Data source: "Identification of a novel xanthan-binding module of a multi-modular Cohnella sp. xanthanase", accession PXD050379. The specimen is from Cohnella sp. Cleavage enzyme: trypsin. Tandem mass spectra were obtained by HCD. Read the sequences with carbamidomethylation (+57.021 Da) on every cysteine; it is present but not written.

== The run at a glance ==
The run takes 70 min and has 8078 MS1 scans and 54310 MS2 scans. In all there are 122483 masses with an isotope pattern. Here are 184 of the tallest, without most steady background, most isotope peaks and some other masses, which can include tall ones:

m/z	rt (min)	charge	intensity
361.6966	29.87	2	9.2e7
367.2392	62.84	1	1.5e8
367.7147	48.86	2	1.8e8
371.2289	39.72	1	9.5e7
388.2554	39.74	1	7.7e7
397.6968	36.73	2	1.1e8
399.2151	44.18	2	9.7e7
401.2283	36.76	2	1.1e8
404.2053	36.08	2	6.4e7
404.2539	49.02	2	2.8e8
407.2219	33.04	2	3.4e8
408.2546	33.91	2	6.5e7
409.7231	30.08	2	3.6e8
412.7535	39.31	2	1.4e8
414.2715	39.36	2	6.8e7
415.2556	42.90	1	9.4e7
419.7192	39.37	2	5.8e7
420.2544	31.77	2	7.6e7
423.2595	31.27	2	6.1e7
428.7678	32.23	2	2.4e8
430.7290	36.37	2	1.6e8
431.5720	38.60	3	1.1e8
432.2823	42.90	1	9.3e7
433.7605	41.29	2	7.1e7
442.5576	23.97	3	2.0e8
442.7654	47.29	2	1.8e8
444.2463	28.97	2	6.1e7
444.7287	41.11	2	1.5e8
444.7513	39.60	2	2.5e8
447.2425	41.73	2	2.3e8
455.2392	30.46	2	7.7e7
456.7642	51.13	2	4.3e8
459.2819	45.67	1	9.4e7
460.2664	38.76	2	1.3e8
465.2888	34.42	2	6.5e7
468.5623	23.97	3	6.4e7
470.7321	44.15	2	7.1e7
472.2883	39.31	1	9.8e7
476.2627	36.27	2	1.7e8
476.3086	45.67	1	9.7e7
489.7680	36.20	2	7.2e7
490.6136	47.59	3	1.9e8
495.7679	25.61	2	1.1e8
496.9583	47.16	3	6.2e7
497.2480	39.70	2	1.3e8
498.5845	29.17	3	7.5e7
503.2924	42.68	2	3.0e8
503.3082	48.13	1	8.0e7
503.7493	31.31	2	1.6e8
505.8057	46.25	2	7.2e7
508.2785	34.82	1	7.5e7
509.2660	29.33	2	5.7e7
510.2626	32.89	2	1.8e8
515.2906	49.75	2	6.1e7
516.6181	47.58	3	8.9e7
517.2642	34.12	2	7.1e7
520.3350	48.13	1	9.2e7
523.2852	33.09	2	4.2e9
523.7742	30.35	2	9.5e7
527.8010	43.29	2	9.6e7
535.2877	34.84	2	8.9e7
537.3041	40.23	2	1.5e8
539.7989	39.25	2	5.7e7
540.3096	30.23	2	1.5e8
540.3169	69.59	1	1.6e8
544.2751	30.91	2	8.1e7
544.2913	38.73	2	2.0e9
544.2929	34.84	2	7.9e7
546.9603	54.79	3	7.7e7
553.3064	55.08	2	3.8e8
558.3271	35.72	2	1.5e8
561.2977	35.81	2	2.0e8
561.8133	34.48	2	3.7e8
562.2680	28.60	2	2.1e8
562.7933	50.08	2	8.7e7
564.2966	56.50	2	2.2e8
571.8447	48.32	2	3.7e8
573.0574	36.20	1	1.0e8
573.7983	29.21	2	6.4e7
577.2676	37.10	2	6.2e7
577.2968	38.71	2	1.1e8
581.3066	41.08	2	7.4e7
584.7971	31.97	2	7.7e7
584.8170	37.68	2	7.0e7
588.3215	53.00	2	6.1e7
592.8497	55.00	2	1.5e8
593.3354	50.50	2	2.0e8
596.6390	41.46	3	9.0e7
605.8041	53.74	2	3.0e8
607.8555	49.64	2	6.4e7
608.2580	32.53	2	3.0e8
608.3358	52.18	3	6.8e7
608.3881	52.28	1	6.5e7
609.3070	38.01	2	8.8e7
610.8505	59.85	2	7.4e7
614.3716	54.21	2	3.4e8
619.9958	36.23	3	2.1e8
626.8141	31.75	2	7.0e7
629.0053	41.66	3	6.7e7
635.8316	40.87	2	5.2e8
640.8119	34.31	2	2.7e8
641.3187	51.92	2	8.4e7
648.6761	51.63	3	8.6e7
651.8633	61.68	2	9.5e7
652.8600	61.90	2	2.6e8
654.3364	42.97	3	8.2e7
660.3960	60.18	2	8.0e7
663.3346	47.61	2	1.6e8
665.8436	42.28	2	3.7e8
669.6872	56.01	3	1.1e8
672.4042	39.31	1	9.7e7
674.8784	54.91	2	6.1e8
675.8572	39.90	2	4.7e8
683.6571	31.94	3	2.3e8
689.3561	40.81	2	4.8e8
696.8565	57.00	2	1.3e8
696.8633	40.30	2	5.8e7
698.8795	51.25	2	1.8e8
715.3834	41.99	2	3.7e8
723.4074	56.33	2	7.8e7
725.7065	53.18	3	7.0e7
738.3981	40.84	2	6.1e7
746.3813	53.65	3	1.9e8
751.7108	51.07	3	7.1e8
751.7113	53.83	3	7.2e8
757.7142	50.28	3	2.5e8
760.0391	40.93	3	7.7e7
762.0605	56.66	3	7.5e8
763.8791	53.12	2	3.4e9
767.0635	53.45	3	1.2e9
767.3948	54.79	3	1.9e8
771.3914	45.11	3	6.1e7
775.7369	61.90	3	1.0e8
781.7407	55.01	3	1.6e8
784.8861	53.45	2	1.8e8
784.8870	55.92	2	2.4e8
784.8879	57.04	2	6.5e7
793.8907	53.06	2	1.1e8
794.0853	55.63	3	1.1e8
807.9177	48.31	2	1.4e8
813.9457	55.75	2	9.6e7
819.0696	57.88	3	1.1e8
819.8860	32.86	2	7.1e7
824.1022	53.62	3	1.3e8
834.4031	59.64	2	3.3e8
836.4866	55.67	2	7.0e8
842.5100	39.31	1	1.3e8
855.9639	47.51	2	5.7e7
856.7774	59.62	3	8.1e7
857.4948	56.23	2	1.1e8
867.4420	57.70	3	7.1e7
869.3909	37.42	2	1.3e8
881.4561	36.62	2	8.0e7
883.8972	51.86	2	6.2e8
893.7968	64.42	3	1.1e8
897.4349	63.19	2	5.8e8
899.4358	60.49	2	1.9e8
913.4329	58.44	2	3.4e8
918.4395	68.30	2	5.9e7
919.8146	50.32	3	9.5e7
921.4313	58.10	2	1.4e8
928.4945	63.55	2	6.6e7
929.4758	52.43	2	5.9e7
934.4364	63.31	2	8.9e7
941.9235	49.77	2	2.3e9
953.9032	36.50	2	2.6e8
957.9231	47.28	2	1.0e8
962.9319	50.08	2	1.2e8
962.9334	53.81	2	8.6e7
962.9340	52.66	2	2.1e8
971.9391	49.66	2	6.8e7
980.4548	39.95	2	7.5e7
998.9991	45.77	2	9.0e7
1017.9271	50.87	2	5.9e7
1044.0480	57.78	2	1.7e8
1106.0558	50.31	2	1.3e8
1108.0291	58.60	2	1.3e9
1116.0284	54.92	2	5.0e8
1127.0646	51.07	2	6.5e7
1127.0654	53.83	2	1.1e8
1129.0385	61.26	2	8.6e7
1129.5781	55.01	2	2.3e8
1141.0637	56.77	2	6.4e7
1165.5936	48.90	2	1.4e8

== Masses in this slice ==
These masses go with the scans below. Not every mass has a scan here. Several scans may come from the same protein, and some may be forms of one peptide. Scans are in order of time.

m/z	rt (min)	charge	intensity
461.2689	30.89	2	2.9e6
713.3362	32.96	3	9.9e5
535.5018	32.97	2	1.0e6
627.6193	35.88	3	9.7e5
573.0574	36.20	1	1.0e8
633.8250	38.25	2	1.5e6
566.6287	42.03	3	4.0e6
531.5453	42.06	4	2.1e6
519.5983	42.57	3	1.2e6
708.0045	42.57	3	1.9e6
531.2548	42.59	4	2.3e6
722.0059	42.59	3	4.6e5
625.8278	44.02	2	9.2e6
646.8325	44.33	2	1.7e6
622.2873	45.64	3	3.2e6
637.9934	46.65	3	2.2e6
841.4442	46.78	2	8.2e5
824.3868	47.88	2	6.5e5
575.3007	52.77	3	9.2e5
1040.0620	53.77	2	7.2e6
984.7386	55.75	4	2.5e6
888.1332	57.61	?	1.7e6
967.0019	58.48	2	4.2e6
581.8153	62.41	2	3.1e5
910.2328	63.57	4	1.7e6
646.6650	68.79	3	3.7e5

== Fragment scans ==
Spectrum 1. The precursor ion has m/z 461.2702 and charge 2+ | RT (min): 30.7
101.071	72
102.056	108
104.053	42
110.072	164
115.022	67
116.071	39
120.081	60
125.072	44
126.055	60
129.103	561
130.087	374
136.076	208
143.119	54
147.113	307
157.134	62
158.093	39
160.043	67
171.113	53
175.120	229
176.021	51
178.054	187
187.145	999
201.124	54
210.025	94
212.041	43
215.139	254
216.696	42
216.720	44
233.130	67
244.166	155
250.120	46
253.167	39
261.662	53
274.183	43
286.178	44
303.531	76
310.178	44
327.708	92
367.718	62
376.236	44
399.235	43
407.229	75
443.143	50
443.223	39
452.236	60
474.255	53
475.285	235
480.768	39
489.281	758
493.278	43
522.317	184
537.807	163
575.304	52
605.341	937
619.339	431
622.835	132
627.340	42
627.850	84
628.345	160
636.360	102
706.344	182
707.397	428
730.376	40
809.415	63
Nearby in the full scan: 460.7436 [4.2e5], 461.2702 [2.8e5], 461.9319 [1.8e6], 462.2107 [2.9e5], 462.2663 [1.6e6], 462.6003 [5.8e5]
Explained peaks:
y1 +R: 175.120
y4 +PIH: 522.317
y4(2+): 261.662
y5 +N: 636.360
y6 +A: 707.397
b2 +TI: 215.139
b3 +A: 286.178
y1-NH3: 158.093
y5-NH3: 619.339
a2: 187.145
imm(H): 110.072
Proposed sequence: TIANPIHR [low]

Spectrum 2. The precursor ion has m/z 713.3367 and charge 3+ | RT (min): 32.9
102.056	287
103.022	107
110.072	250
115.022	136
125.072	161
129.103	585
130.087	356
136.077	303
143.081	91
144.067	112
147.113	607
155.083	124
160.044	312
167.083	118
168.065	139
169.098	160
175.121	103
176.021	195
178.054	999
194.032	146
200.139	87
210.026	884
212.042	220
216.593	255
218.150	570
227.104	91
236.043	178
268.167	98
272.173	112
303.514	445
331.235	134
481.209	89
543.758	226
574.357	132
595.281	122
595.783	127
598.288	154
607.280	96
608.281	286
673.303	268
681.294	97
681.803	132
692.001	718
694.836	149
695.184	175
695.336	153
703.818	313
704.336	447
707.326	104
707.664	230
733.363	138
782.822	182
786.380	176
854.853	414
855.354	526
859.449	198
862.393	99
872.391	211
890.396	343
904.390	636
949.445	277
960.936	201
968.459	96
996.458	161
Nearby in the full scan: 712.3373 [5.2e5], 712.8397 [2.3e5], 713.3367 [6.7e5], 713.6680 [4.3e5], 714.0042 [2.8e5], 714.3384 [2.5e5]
Explained peaks:
y1 +K: 147.113
y2 +A: 218.150
y3 +I: 331.235
y6 +SGV: 574.357
y11(2+): 595.281
y13(2+) +LY: 733.363
b6: 673.303
b7 +L: 786.380
b8 +Y: 949.445
b9(2+) +H: 543.758
b10(2+) +E: 608.281
b11(2+) +M[Oxidation]: 681.803
b13(2+) +SD: 782.822
b15(2+) +SG: 854.853
b16(2+) +V: 904.390
b17(2+) +I: 960.936
b18(2+) +A: 996.458
y1-H2O: 129.103
y1-NH3: 130.087
y2-H2O: 200.139
prec-CH4SO(3+): 692.001
prec-H2O(3+): 707.326
prec-NH3(3+): 707.664
imm(E): 102.056
imm(H): 110.072
imm(Y): 136.077
y11(2+)+i: 595.783
b15(2+)+i: 855.354
Proposed sequence: TREGNDLYHEM[Oxidation]SDSGVIAK [very high]

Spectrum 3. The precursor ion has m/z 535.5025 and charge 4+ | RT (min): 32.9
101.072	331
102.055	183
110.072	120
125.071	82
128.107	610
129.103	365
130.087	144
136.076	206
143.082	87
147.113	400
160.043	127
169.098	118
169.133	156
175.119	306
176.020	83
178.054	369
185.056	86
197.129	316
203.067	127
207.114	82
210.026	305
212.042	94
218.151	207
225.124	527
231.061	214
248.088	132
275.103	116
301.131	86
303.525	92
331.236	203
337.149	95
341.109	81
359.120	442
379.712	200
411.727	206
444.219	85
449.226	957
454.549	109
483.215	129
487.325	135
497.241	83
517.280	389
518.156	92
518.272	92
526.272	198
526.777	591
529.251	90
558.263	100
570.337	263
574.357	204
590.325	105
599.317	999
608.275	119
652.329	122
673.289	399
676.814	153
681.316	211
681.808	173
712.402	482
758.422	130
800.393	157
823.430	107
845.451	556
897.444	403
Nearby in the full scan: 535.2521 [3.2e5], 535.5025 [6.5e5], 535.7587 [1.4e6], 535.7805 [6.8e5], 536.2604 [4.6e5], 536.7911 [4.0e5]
Explained peaks:
y1 +K: 147.113
y2 +A: 218.151
y3 +I: 331.236
y5 +GV: 487.325
y6 +S: 574.357
y12(2+): 676.814
b4: 444.219
b5 +N: 558.263
b6 +D: 673.289
b6(2+): 337.149
b10(2+): 608.275
y1-H2O: 129.103
y1-NH3: 130.087
imm(E): 102.055
imm(H): 110.072
imm(Y): 136.076
Proposed sequence: TREGNDLYHEM[Oxidation]SDSGVIAK via the M+1 peak [very high]

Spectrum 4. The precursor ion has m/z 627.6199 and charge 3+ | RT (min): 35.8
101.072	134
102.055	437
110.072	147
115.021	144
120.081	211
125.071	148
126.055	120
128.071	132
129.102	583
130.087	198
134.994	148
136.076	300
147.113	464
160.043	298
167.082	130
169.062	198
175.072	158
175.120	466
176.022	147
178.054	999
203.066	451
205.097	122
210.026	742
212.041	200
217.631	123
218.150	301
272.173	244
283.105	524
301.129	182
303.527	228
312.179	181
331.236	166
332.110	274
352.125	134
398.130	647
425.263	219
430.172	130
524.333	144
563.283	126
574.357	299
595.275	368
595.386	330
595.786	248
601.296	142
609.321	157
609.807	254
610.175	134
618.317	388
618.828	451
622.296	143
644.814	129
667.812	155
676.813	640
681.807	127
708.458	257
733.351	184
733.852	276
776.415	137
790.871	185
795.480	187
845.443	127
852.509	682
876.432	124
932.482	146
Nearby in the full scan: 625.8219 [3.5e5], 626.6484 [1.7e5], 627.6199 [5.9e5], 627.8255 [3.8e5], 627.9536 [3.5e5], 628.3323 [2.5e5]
Compared with scan 2, this peptide measures about 257.15 Da lighter. Recurring here: that scan's y1, y2, y3, y6, y11(2+) and y13(2+).
Explained peaks:
y1 +K: 147.113
y2 +A: 218.150
y3 +I: 331.236
y6 +SGV: 574.357
y8 +SD: 776.415
y11(2+) +HEM[Oxidation]: 595.275
y12(2+) +Y: 676.813
y13(2+) +L: 733.351
y14(2+) +D: 790.871
y1-H2O: 129.102
y1-NH3: 130.087
y11-CH4SO(2+): 563.283
y12-CH4SO(2+): 644.814
y12-H2O(2+): 667.812
b2-H2O: 169.062
b3-H2O: 283.105
b4-H2O: 398.130
a1: 102.055
int(YHE): 430.172
imm(H): 110.072
imm(Y): 136.076
y13(2+)+i: 733.852
Proposed sequence: EGNDLYHEM[Oxidation]SDSGVIAK [very high]

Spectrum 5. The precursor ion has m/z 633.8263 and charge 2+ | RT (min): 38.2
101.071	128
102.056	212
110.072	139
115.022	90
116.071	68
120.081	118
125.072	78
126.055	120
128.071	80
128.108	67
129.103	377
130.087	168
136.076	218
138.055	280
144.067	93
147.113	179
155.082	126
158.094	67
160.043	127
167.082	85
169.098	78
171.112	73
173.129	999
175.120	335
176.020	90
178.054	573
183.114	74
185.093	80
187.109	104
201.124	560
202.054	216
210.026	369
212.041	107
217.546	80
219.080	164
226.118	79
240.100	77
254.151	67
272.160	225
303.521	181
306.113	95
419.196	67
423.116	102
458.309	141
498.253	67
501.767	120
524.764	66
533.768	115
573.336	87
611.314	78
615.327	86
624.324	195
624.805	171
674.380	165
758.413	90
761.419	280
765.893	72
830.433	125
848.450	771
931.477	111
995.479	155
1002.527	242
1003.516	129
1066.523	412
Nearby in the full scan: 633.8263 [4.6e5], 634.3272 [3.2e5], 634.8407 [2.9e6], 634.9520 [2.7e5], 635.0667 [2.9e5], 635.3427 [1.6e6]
Explained peaks:
y1 +R: 175.120
y4 +GLI: 458.309
y5 +D: 573.336
y6 +T: 674.380
y7 +S: 761.419
y8 +S: 848.450
y9 +M[Oxidation]: 995.479
y9(2+): 498.253
y10 +A: 1066.523
y10(2+): 533.768
b2 +TV: 201.124
b3 +A: 272.160
b4 +M[Oxidation]: 419.196
y1-NH3: 158.094
y8-H2O: 830.433
y10-CH4SO: 1002.527
y10-CH4SO(2+): 501.767
y10-H2O(2+): 524.764
b2-H2O: 183.114
b3-H2O: 254.151
a2: 173.129
int(VA): 171.112
int(AM[Oxidation]): 219.080
int(AM[Oxidation]S): 306.113
Proposed sequence: TVAM[Oxidation]SSTDGLIR [very high]

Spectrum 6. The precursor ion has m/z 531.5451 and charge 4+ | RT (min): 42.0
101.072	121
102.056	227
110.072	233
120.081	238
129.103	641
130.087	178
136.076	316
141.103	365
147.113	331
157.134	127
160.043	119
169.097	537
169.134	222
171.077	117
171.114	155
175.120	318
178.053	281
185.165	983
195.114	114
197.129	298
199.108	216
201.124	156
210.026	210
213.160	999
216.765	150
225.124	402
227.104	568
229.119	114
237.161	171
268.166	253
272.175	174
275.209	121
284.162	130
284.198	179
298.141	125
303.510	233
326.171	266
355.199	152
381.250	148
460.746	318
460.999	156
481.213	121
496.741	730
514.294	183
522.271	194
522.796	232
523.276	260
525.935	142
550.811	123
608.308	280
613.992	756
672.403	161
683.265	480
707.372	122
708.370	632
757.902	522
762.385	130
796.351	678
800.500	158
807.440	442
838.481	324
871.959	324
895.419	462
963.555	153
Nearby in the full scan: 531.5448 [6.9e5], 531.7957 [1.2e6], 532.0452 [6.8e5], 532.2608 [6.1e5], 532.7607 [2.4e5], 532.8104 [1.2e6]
Explained peaks:
y1 +K: 147.113
y2 +K: 275.209
y8: 800.500
y9 +Y: 963.555
y10(2+) +H: 550.811
y13(2+) +GEE: 708.370
y14(2+) +V: 757.902
y15(2+) +V: 807.440
y16(2+) +E: 871.959
y17(3+) +P: 613.992
y17(4+): 460.746
b2 +VL: 213.160
b3 +A: 284.198
b4 +P: 381.250
y1-H2O: 129.103
y1-NH3: 130.087
a2: 185.165
int(APE): 298.141
int(PEV): 326.171
imm(Q): 101.072
imm(E): 102.056
imm(H): 110.072
imm(Y): 136.076
y17(4+)+i: 460.999
Proposed sequence: VLAPEVVGEEHYAVAQGVKK [very high]

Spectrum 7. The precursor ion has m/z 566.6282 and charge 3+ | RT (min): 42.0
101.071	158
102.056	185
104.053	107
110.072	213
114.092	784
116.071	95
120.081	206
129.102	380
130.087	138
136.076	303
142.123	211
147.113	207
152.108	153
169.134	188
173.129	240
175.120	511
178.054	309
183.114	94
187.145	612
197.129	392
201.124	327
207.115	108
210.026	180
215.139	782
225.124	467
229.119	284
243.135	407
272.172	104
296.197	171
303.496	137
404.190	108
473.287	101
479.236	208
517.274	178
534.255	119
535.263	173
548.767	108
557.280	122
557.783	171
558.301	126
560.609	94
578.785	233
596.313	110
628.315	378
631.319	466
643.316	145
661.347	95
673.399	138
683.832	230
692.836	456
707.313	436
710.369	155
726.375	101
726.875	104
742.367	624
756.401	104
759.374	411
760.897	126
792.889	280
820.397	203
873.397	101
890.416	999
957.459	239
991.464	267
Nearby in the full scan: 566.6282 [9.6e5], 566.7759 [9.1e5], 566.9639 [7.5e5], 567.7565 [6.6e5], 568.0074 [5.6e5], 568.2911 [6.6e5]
Explained peaks:
y1 +R: 175.120
y4 +NM[Oxidation]V: 535.263
y6 +GD: 707.313
y7 +L: 820.397
y8 +H: 957.459
y8(2+): 479.236
y10(2+) +AQ: 578.785
y11(2+) +V: 628.315
y12(2+) +E: 692.836
y13(2+) +V: 742.367
y14(2+) +T: 792.889
b2 +LT: 215.139
y3-NH3: 404.190
y6-CH4SO: 643.316
y7-CH4SO: 756.401
y9-H2O(2+): 534.255
y11-CH4SO(2+): 596.313
y12-H2O(2+): 683.832
y13-CH4SO(2+): 710.369
y14-CH4SO(2+): 760.897
b2-H2O: 197.129
b3-H2O: 296.197
a2: 187.145
imm(Q): 101.071
imm(E): 102.056
imm(M): 104.053
imm(H): 110.072
Proposed sequence: LTVEVAQHLGDNM[Oxidation]VR [very high]

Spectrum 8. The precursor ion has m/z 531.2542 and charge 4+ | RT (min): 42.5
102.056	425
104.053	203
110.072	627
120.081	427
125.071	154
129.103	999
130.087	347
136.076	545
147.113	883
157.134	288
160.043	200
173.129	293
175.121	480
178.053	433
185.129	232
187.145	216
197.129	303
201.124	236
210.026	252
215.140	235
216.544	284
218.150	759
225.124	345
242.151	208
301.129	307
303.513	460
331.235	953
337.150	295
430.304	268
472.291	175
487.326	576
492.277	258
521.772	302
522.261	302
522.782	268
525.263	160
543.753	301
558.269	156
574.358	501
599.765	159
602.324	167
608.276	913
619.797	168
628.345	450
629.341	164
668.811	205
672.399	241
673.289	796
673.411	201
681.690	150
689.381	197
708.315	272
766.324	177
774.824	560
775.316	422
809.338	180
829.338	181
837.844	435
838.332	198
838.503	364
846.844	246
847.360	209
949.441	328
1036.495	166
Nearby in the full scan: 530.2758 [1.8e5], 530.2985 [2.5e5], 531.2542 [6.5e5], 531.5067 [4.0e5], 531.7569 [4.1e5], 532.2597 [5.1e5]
Relative to scan 2, the neutral mass is about 16.00 Da lighter. Recurring here: scan 2's b6, b8, b9(2+), b10(2+), y1, y2, y3 and y6. Moved by the same mass, divided by the ion's charge: scan 2's b13(2+) to 774.824, b15(2+) to 846.844.
Explained peaks:
y1 +K: 147.113
y2 +A: 218.150
y3 +I: 331.235
y4 +V: 430.304
y5 +G: 487.326
y6 +S: 574.358
y7 +D: 689.381
y10 +EMS: 1036.495
y12(2+) +YH: 668.811
b5: 558.269
b6 +D: 673.289
b6(2+): 337.150
b8 +LY: 949.441
b9(2+) +H: 543.753
b10(2+) +E: 608.276
b13(2+) +MSD: 774.824
b15(2+) +SG: 846.844
y1-H2O: 129.103
y1-NH3: 130.087
y2-NH3: 201.124
b10-NH3(2+): 599.765
b12-H2O(2+): 708.315
b14-H2O(2+): 809.338
b15-H2O(2+): 837.844
b15-NH3(2+): 838.332
int(IA-CO): 157.134
int(IA): 185.129
int(YH): 301.129
imm(E): 102.056
imm(M): 104.053
imm(H): 110.072
imm(Y): 136.076
Proposed sequence: TREGNDLYHEMSDSGVIAK [very high]

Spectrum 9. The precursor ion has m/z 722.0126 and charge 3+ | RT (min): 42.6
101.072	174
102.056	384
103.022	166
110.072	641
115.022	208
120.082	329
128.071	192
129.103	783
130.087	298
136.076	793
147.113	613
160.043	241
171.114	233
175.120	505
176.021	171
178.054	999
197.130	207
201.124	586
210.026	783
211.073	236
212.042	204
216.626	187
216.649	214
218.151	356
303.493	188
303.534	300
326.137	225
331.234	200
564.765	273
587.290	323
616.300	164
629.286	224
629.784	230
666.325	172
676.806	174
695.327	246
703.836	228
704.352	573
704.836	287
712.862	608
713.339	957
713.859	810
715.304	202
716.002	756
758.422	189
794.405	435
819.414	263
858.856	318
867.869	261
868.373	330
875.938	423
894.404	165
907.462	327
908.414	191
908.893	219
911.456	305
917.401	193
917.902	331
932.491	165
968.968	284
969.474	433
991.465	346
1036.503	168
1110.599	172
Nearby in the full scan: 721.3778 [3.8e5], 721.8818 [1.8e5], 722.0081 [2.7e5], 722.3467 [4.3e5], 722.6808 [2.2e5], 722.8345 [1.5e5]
Explained peaks:
y1 +K: 147.113
y2 +A: 218.151
y3 +I: 331.234
y9: 907.462
y10 +E: 1036.503
y11(2+) +H: 587.290
b6: 715.304
b8 +LY: 991.465
b9(2+) +H: 564.765
b10(2+) +E: 629.286
b15(2+): 867.869
b16(2+) +V: 917.401
y1-H2O: 129.103
y1-NH3: 130.087
y2-NH3: 201.124
y8-H2O: 758.422
b15-H2O(2+): 858.856
b16-NH3(2+): 908.893
prec-H2O(3+): 716.002
imm(E): 102.056
imm(H): 110.072
imm(Y): 136.076
b10(2+)+i: 629.784
b15(2+)+i: 868.373
b16(2+)+i: 917.902
Proposed sequence: [Acetyl]-TREGNDLYHEMSDSGVIAK [very low]

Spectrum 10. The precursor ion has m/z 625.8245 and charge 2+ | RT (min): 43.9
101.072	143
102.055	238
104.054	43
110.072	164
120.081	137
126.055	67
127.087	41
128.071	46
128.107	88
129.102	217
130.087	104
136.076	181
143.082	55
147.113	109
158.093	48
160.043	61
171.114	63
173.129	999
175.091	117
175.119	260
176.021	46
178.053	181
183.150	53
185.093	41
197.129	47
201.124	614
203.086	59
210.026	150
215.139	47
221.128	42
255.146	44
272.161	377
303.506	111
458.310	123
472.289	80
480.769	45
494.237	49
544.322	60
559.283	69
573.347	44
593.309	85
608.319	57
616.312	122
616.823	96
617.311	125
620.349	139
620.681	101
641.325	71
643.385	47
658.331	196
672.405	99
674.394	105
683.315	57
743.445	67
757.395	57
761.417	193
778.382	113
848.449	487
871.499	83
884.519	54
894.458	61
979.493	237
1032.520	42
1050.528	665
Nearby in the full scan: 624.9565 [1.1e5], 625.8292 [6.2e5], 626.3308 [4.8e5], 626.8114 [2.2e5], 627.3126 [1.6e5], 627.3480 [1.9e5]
Against scan 5, the neutral mass is about 16.00 Da lighter. Recurring here: that scan's b2, b3, y1, y4, y7 and y8. Moved by the same mass: that scan's y9 to 979.493, y10 to 1050.528.
Explained peaks:
y1 +R: 175.119
y4 +GLI: 458.310
y7 +STD: 761.417
y8 +S: 848.449
y9 +M: 979.493
y10 +A: 1050.528
b2 +TV: 201.124
b3 +A: 272.161
y1-NH3: 158.093
y10-H2O: 1032.520
a2: 173.129
prec-H2O(2+): 616.823
prec-NH3(2+): 617.311
int(VA): 171.114
int(AM-CO): 175.091
int(AM): 203.086
imm(M): 104.054
Proposed sequence: TVAMSSTDGLIR [very high]

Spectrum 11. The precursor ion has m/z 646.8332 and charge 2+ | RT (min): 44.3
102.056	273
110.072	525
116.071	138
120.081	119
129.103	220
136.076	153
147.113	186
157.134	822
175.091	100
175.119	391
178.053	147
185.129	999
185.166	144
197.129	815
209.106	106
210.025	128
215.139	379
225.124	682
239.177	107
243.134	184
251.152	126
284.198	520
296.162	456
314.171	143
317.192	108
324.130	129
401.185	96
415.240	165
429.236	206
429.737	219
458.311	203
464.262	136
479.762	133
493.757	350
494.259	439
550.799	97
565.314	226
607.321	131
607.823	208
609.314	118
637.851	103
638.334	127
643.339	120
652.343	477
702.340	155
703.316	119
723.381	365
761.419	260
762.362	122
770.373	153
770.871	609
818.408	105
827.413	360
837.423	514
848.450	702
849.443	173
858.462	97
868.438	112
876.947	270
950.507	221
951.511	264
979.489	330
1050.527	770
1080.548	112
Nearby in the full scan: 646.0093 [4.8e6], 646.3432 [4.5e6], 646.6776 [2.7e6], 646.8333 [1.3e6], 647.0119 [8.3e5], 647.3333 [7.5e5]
Relative to scan 10, this peptide measures about 42.02 Da heavier. Recurring here: that scan's y1, y4, y7, y8, y9 and y10. Moved by the same mass: that scan's b2 to 243.134, b3 to 314.171.
Explained peaks:
y1 +R: 175.119
y4 +GLI: 458.311
y7 +STD: 761.419
y8 +S: 848.450
y9 +M: 979.489
y10 +A: 1050.527
b2 +[Acetyl]-TV: 243.134
b3 +A: 314.171
b2-H2O: 225.124
b3-H2O: 296.162
a1: 116.071
a2: 215.139
int(GLI): 284.198
Proposed sequence: [Acetyl]-TVAMSSTDGLIR [moderate]

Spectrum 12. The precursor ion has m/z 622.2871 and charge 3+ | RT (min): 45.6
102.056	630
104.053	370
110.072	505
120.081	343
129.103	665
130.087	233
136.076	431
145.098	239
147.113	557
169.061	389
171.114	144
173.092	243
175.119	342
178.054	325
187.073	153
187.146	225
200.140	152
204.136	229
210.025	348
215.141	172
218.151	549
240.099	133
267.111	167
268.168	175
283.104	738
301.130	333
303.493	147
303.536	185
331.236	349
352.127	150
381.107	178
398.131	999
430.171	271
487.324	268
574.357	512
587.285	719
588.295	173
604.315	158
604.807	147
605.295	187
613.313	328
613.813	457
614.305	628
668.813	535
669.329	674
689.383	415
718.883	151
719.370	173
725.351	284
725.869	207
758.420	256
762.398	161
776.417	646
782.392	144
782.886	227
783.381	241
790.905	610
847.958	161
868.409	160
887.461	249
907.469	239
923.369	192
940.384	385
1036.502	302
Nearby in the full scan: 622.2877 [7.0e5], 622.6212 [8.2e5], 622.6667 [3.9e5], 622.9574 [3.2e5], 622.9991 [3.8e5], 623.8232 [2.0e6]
Compared with scan 4, the neutral mass is about 16.00 Da lighter. Shared peaks include scan 4's y1, y2, y3, y6 and y8. Moved by the same mass, divided by the ion's charge: that scan's y11(2+) to 587.285, y12(2+) to 668.813, y13(2+) to 725.351.
Explained peaks:
y1 +K: 147.113
y2 +A: 218.151
y3 +I: 331.236
y5 +GV: 487.324
y6 +S: 574.357
y7 +D: 689.383
y8 +S: 776.417
y9 +M: 907.469
y10 +E: 1036.502
y11(2+) +H: 587.285
y12(2+) +Y: 668.813
y13(2+) +L: 725.351
y16(2+) +GND: 868.409
b2 +EG: 187.073
y1-H2O: 129.103
y1-NH3: 130.087
y2-H2O: 200.140
b2-H2O: 169.061
b3-H2O: 283.104
b4-H2O: 398.131
b8-H2O: 940.384
a1: 102.056
int(HE): 267.111
int(YH): 301.130
int(YHE): 430.171
imm(M): 104.053
imm(H): 110.072
imm(Y): 136.076
Proposed sequence: EGNDLYHEMSDSGVIAK [very high]

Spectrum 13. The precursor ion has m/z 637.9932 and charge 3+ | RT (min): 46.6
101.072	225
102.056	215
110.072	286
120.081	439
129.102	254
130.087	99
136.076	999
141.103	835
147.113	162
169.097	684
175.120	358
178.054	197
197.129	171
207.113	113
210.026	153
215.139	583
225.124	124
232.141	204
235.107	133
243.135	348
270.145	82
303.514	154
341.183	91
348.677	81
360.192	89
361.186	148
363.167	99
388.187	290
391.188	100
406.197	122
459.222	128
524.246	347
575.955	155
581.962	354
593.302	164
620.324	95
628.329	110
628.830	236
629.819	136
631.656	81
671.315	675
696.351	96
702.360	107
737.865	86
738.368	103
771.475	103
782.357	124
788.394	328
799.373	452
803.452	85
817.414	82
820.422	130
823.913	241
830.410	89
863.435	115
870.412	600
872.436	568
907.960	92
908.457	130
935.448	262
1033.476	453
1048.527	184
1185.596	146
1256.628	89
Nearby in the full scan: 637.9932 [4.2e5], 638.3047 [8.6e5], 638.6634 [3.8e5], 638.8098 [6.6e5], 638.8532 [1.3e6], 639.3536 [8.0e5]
Explained peaks:
y1 +R: 175.120
y7: 820.422
y8 +D: 935.448
y9 +L: 1048.527
y10 +H: 1185.596
y10(2+): 593.302
y11 +A: 1256.628
y12(2+) +F: 702.360
y13(2+) +A: 737.865
y14(2+) +T: 788.394
y15(2+) +A: 823.913
y16(2+) +P: 872.436
y16(3+): 581.962
y17(2+) +A: 907.960
b2 +PA: 169.097
y8-H2O(2+): 459.222
y16-H2O(2+): 863.435
a2: 141.103
int(PAT): 270.145
int(APAT): 341.183
imm(E): 102.056
imm(H): 110.072
imm(F): 120.081
y13(2+)+i: 738.368
y17(2+)+i: 908.457
Proposed sequence: PAPATAFAHLDSTTNLER [very high]

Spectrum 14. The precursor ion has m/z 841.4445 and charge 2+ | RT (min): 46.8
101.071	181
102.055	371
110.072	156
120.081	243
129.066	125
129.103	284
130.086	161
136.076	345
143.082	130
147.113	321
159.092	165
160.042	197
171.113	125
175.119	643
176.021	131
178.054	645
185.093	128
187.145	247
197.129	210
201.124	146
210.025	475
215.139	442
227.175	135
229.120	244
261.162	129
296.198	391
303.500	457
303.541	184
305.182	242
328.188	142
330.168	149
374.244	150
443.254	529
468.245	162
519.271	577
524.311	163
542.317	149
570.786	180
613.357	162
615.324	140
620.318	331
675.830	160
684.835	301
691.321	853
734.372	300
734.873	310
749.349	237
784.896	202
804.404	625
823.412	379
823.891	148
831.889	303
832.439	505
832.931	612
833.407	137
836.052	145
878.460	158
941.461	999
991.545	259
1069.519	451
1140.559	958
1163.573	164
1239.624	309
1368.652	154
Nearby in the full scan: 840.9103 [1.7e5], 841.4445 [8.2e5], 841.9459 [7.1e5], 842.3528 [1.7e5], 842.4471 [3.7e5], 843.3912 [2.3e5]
Against scan 7, this peptide measures about 15.99 Da lighter. Recurring here: scan 7's b2 and y1. Moved by the same mass, divided by the ion's charge: that scan's y4 to 519.271, y6 to 691.321, y7 to 804.404, y8 to 941.461, y10(2+) to 570.786.
Explained peaks:
y1 +R: 175.119
y4 +NMV: 519.271
y6 +GD: 691.321
y7 +L: 804.404
y8 +H: 941.461
y9 +Q: 1069.519
y10 +A: 1140.559
y10(2+): 570.786
y11 +V: 1239.624
y11(2+): 620.318
y12 +E: 1368.652
y12(2+): 684.835
y13(2+) +V: 734.372
y14(2+) +T: 784.896
b2 +LT: 215.139
b4 +VE: 443.254
b5 +V: 542.317
b6 +A: 613.357
b9 +QHL: 991.545
y12-H2O(2+): 675.830
b2-H2O: 197.129
b3-H2O: 296.198
b5-H2O: 524.311
a2: 187.145
prec-H2O(2+): 832.439
prec-NH3(2+): 832.931
int(VA): 171.113
int(TV): 201.124
int(VE): 229.120
int(VEV): 328.188
int(TVE): 330.168
imm(Q): 101.071
imm(E): 102.055
imm(H): 110.072
y13(2+)+i: 734.873
Proposed sequence: LTVEVAQHLGDNMVR [very high]

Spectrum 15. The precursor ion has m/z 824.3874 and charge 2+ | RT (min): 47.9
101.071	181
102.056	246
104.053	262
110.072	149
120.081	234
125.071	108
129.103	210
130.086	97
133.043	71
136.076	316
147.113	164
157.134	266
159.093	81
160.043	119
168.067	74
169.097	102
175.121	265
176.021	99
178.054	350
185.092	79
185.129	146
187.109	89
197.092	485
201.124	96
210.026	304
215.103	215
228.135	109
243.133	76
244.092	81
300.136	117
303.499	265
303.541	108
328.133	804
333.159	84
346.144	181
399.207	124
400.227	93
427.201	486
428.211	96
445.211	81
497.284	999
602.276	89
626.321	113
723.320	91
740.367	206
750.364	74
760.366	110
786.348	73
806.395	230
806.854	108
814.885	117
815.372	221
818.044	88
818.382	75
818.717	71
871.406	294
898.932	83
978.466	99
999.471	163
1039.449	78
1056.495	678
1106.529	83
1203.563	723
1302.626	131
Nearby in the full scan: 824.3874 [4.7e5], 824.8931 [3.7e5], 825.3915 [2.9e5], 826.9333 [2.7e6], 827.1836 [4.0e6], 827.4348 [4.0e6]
Explained peaks:
y1 +R: 175.121
y4 +PGA: 400.227
y5 +P: 497.284
y6 +E: 626.321
y7 +N: 740.367
y8 +M: 871.406
y9 +Q: 999.471
y10 +G: 1056.495
y11 +F: 1203.563
y11(2+): 602.276
y12 +V: 1302.626
b2 +[Acetyl]-TA: 215.103
b3 +M: 346.144
b4 +V: 445.211
y10-NH3: 1039.449
b2-H2O: 197.092
b3-H2O: 328.133
b4-H2O: 427.201
a2: 187.109
prec-H2O(2+): 815.372
int(NE): 244.092
imm(Q): 101.071
imm(E): 102.056
imm(M): 104.053
imm(F): 120.081
Proposed sequence: [Acetyl]-TAMVFGQMNEPPGAR [moderate]

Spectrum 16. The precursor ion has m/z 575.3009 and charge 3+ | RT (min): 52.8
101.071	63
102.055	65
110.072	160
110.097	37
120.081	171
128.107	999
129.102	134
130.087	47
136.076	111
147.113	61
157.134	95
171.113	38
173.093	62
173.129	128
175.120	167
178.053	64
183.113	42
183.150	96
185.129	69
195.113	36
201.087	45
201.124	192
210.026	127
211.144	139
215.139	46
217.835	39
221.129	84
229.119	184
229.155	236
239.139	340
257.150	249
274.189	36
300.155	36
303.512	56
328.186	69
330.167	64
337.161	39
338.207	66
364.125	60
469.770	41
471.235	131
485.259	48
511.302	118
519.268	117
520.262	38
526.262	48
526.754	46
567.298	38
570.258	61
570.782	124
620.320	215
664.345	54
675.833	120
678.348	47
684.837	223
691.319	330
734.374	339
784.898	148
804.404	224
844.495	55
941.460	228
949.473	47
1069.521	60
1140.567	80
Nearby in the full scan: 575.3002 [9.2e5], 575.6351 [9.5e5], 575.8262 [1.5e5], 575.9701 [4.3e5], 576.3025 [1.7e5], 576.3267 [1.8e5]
Relative to scan 14, the neutral mass is about 42.01 Da heavier. The peaks in common include that scan's y8, y9, y10, y10(2+), y11(2+), y12(2+), y13(2+) and y14(2+). Shifted by that mass: scan 14's b2 to 257.150, b4 to 485.259.
Explained peaks:
y1 +R: 175.120
y2 +V: 274.189
y4 +NM: 519.268
y6 +GD: 691.319
y7 +L: 804.404
y8 +H: 941.460
y8(2+): 471.235
y9 +Q: 1069.521
y10 +A: 1140.567
y10(2+): 570.782
y11(2+) +V: 620.320
y12(2+) +E: 684.837
y13(2+) +V: 734.374
y14(2+) +T: 784.898
b2 +[Acetyl]-LT: 257.150
b4 +VE: 485.259
y6-H2O(2+): 337.161
y9-H2O(2+): 526.262
y9-NH3(2+): 526.754
y12-H2O(2+): 675.833
b2-H2O: 239.139
b3-H2O: 338.207
a1: 128.107
a2: 229.155
int(VA): 171.113
int(TV-CO): 173.129
int(TV-H2O): 183.113
int(TV): 201.124
int(VE): 229.119
int(EVA): 300.155
int(VEV): 328.186
int(TVE): 330.167
imm(Q): 101.071
imm(E): 102.055
imm(H): 110.072
Proposed sequence: [Acetyl]-LTVEVAQHLGDNMVR [moderate]

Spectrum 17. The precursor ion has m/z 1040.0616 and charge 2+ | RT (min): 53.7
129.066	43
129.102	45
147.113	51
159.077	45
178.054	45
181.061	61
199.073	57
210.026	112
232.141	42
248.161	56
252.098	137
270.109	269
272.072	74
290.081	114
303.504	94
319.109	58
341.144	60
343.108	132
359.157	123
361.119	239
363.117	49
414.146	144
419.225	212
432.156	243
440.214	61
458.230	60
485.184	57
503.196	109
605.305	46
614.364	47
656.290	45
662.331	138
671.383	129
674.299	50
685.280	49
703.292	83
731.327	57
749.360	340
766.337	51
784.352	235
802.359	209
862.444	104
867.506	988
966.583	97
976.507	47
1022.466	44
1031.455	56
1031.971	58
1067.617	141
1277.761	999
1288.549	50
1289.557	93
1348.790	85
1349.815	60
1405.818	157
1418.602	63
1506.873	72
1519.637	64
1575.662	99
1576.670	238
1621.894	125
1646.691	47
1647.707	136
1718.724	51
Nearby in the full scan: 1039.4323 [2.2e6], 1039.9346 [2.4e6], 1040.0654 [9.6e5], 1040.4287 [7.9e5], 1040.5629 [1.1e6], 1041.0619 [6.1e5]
Explained peaks:
y2 +GR: 232.141
y6: 614.364
y7 +G: 671.383
y9 +PV: 867.506
y10 +V: 966.583
y11 +T: 1067.617
y13 +PI: 1277.761
y14 +A: 1348.790
y15 +G: 1405.818
y16 +T: 1506.873
y17 +D: 1621.894
b2 +GT: 159.077
b4 +EA: 359.157
b5 +V: 458.230
b7 +DT: 674.299
b8 +G: 731.327
b9 +A: 802.359
b3-H2O: 270.109
b4-H2O: 341.144
b5-H2O: 440.214
b7-H2O: 656.290
b9-H2O: 784.352
int(GA): 129.066
Proposed sequence: GTEAVDTGAPITVPVGPATLGR [very high]

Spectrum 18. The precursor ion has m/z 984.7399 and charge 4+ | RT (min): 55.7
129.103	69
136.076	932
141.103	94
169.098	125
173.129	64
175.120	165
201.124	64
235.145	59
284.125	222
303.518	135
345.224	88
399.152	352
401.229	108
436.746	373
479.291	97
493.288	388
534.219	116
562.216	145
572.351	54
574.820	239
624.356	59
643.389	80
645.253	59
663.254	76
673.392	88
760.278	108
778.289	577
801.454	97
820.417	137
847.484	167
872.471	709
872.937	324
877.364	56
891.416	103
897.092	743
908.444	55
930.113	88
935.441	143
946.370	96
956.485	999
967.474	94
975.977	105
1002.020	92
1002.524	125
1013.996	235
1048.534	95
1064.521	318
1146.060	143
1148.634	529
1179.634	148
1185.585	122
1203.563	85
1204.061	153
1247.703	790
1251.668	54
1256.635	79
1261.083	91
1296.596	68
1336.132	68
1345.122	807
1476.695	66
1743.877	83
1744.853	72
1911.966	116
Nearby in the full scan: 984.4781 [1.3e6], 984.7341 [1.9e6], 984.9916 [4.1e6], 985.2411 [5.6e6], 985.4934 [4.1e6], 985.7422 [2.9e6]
Compared with scan 13, the neutral mass is about 2023.97 Da heavier. Shared peaks include scan 13's y1, y7, y8, y9, y10 and y11.
Explained peaks:
y1 +R: 175.120
y7: 820.417
y8 +D: 935.441
y9 +L: 1048.534
y10 +H: 1185.585
y11 +A: 1256.635
y16: 1743.877
y18 +PA: 1911.966
y18(2+): 956.485
y19(2+) +D: 1013.996
y20(2+) +T: 1064.521
y21(2+) +Y: 1146.060
y22(2+) +D: 1203.563
y23(2+) +D: 1261.083
y24(2+) +A: 1296.596
y25(2+) +P: 1345.122
y25(3+): 897.092
y26(3+) +V: 930.113
b7: 673.392
b8 +Q: 801.454
b8(2+): 401.229
b9(2+) +A: 436.746
b10(2+) +I: 493.288
b11 +Y: 1148.634
b11(2+): 574.820
b12 +V: 1247.703
b12(2+): 624.356
y25-H2O(2+): 1336.132
b2-NH3: 169.098
int(VT-CO): 173.129
int(VT): 201.124
int(PAD): 284.125
int(PADD): 399.152
int(PADDY): 562.216
imm(Y): 136.076
y22(2+)+i: 1204.061
Proposed sequence: KGSVTSIQAIYVPADDYTDPAPATAFAHLDSTTNLER [very high]

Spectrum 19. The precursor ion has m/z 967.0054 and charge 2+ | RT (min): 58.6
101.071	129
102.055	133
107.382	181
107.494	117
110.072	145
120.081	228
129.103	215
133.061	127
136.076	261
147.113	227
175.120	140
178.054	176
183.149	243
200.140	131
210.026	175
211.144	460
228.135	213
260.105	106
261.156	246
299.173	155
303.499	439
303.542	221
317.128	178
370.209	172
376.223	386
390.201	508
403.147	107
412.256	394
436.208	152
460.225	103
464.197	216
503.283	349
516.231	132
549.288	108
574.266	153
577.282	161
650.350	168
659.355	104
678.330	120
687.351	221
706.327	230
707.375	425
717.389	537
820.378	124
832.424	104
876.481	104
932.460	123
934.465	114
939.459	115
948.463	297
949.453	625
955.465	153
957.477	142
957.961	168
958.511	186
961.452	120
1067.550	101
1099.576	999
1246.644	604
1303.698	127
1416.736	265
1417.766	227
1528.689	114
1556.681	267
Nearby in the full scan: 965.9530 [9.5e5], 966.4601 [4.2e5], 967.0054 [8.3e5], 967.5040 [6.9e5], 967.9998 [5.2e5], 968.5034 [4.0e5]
Explained peaks:
y1 +R: 175.120
y7: 717.389
y8 +D: 832.424
y11 +PAV: 1099.576
y12 +F: 1246.644
y14 +GI: 1416.736
b2 +NI: 228.135
b3 +A: 299.173
b4 +A: 370.209
b6 +M[Oxidation]G: 574.266
b7 +I: 687.351
a2: 200.140
a7: 659.355
imm(F): 120.081
Proposed sequence: NIAAM[Oxidation]GIFPAVDPLASSSR [very high]

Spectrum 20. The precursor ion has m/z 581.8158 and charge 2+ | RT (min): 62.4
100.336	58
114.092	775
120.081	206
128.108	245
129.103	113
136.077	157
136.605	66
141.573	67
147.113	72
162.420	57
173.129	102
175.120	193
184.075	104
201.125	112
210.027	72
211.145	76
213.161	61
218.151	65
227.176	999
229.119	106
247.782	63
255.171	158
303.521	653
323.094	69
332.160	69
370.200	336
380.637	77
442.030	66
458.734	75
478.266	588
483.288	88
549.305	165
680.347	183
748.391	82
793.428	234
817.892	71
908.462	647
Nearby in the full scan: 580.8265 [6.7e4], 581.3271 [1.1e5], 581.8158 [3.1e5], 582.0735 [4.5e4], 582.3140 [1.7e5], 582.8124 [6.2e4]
Explained peaks:
y1 +K: 147.113
y2 +A: 218.151
y4 +PY: 478.266
y5 +A: 549.305
y6 +M: 680.347
y7 +L: 793.428
y8 +D: 908.462
b2 +[Acetyl]-VI: 255.171
b3 +D: 370.200
b4 +L: 483.288
y1-H2O: 129.103
y2-NH3: 201.125
y6-NH3(2+): 332.160
a1: 114.092
a2: 227.176
int(ID): 229.119
imm(Y): 136.077
Proposed sequence: [Acetyl]-VIDLMAPYAK [moderate]

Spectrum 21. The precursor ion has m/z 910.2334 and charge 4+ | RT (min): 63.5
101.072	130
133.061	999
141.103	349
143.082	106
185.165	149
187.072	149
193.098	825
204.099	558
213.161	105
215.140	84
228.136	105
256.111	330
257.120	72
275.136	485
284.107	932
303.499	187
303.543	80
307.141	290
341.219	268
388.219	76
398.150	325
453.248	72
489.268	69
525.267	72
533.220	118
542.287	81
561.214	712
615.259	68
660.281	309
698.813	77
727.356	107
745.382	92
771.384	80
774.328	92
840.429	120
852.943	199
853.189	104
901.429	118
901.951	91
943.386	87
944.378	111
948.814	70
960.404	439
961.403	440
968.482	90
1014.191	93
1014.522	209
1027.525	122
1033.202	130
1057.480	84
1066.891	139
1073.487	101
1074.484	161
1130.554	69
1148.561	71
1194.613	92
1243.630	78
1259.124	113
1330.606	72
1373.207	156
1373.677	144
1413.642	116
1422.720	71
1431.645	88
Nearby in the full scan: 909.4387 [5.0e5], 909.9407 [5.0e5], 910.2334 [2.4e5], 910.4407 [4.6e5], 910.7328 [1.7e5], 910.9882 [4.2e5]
Explained peaks:
y6: 727.356
y7 +I: 840.429
y8 +Q: 968.482
y15(2+): 852.943
y21(2+): 1194.613
y22(2+) +E: 1259.124
y24(2+) +DI: 1373.207
y25(2+) +V: 1422.720
y25(3+): 948.814
y27(3+) +PV: 1014.191
y28(3+) +G: 1033.202
y29(3+) +T: 1066.891
b2 +IV: 213.161
b3 +Q: 341.219
b23(2+): 1243.630
b17-H2O(2+): 901.951
a2: 185.165
imm(Q): 101.072
y27(3+)+i: 1014.522
Proposed sequence: IVQVTGPVVDIEFDNGHLPDILNAIQIHQTGER [high]

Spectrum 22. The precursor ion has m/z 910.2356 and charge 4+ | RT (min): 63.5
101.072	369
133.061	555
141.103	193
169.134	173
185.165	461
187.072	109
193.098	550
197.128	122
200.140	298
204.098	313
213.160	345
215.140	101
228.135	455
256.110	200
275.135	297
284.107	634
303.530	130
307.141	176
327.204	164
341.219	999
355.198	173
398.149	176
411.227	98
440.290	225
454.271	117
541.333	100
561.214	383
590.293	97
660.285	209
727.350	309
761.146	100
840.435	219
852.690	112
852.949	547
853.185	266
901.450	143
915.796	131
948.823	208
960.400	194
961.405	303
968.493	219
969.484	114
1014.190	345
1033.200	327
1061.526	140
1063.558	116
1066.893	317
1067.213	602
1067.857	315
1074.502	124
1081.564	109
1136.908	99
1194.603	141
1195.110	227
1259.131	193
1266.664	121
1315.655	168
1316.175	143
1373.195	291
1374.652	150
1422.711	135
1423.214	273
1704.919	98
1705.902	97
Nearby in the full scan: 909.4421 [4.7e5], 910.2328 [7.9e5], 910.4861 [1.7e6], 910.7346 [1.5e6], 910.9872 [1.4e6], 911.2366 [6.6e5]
Same precursor as scan 21 and at about the same time. Shared peaks include that scan's y21(2+), y22(2+), y24(2+), y25(2+), y25(3+), y27(3+), y28(3+) and y29(3+).
Explained peaks:
y5: 590.293
y6 +H: 727.350
y7 +I: 840.435
y8 +Q: 968.493
y9 +I: 1081.564
y11 +NA: 1266.664
y15: 1704.919
y15(2+): 852.949
y19(2+): 1063.558
y21(2+) +FD: 1194.603
y22(2+) +E: 1259.131
y23(2+) +I: 1315.655
y24(2+) +D: 1373.195
y24(3+): 915.796
y25(2+) +V: 1422.711
y25(3+): 948.823
y27(3+) +PV: 1014.190
y28(3+) +G: 1033.200
y29(3+) +T: 1066.893
b2 +IV: 213.160
b3 +Q: 341.219
b4 +V: 440.290
b5 +T: 541.333
a2: 185.165
int(VQV): 327.204
int(VTGP): 355.198
int(PVVD): 411.227
imm(Q): 101.072
y21(2+)+i: 1195.110
y25(2+)+i: 1423.214
Proposed sequence: IVQVTGPVVDIEFDNGHLPDILNAIQIHQTGER [very high]

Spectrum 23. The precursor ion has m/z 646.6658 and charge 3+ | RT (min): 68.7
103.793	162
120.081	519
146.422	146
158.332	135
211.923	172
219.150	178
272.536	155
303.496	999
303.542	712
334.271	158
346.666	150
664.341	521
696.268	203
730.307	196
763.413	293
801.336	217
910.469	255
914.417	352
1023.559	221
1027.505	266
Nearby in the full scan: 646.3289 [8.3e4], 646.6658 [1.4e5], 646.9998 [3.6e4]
Explained peaks:
y5: 664.341
y6 +V: 763.413
y7 +F: 910.469
y8 +L: 1023.559
b7: 801.336
b8 +L: 914.417
b9 +L: 1027.505
imm(F): 120.081
Proposed sequence: DEEGRDVLLFVDNIFR via the M+1 peak [high]

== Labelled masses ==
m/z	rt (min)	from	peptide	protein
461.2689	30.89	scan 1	TIANPIHR (uncertain)	atpD, if the peptide is right
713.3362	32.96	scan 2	TREGNDLYHEM[Oxidation]SDSGVIAK	atpD
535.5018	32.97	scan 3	TREGNDLYHEM[Oxidation]SDSGVIAK via the M+1 peak	atpD
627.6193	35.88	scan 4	EGNDLYHEM[Oxidation]SDSGVIAK	atpD
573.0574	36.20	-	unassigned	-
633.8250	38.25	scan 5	TVAM[Oxidation]SSTDGLIR	atpD
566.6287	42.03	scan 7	LTVEVAQHLGDNM[Oxidation]VR	atpD
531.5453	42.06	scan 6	VLAPEVVGEEHYAVAQGVKK	atpD
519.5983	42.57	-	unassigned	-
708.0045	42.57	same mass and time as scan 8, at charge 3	TREGNDLYHEMSDSGVIAK	atpD
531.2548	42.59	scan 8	TREGNDLYHEMSDSGVIAK	atpD
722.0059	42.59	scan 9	[Acetyl]-TREGNDLYHEMSDSGVIAK (only a guess)	atpD, if the peptide is right
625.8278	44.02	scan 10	TVAMSSTDGLIR	atpD
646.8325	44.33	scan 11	[Acetyl]-TVAMSSTDGLIR (uncertain)	atpD, if the peptide is right
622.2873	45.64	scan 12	EGNDLYHEMSDSGVIAK	atpD
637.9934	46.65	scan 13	PAPATAFAHLDSTTNLER	atpD
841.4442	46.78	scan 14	LTVEVAQHLGDNMVR	atpD
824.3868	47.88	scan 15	[Acetyl]-TAMVFGQMNEPPGAR (uncertain)	atpD, if the peptide is right
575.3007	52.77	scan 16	[Acetyl]-LTVEVAQHLGDNMVR (uncertain)	atpD, if the peptide is right
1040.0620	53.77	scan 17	GTEAVDTGAPITVPVGPATLGR	atpD
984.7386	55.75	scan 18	KGSVTSIQAIYVPADDYTDPAPATAFAHLDSTTNLER	atpD
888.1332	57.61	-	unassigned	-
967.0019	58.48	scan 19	NIAAM[Oxidation]GIFPAVDPLASSSR	atpD
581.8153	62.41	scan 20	[Acetyl]-VIDLMAPYAK (uncertain)	atpD, if the peptide is right
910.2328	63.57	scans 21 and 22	IVQVTGPVVDIEFDNGHLPDILNAIQIHQTGER	atpD
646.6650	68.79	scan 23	DEEGRDVLLFVDNIFR via the M+1 peak	atpD

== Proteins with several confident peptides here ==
- Scans 2, 3, 4, 5, 6, 7, 8, 10, 12, 13, 14, 17, 18, 19, 21, 22 and 23: 11 peptides of ATP synthase subunit beta (atpD, A0ABT6TWT1, Cohnella hashimotonis). These scans cover residues 6-38, 42-90, 187-205, 236-251 and 292-367 of its 468 residues. Scans 1, 9, 11, 15, 16 and 20 may belong here too.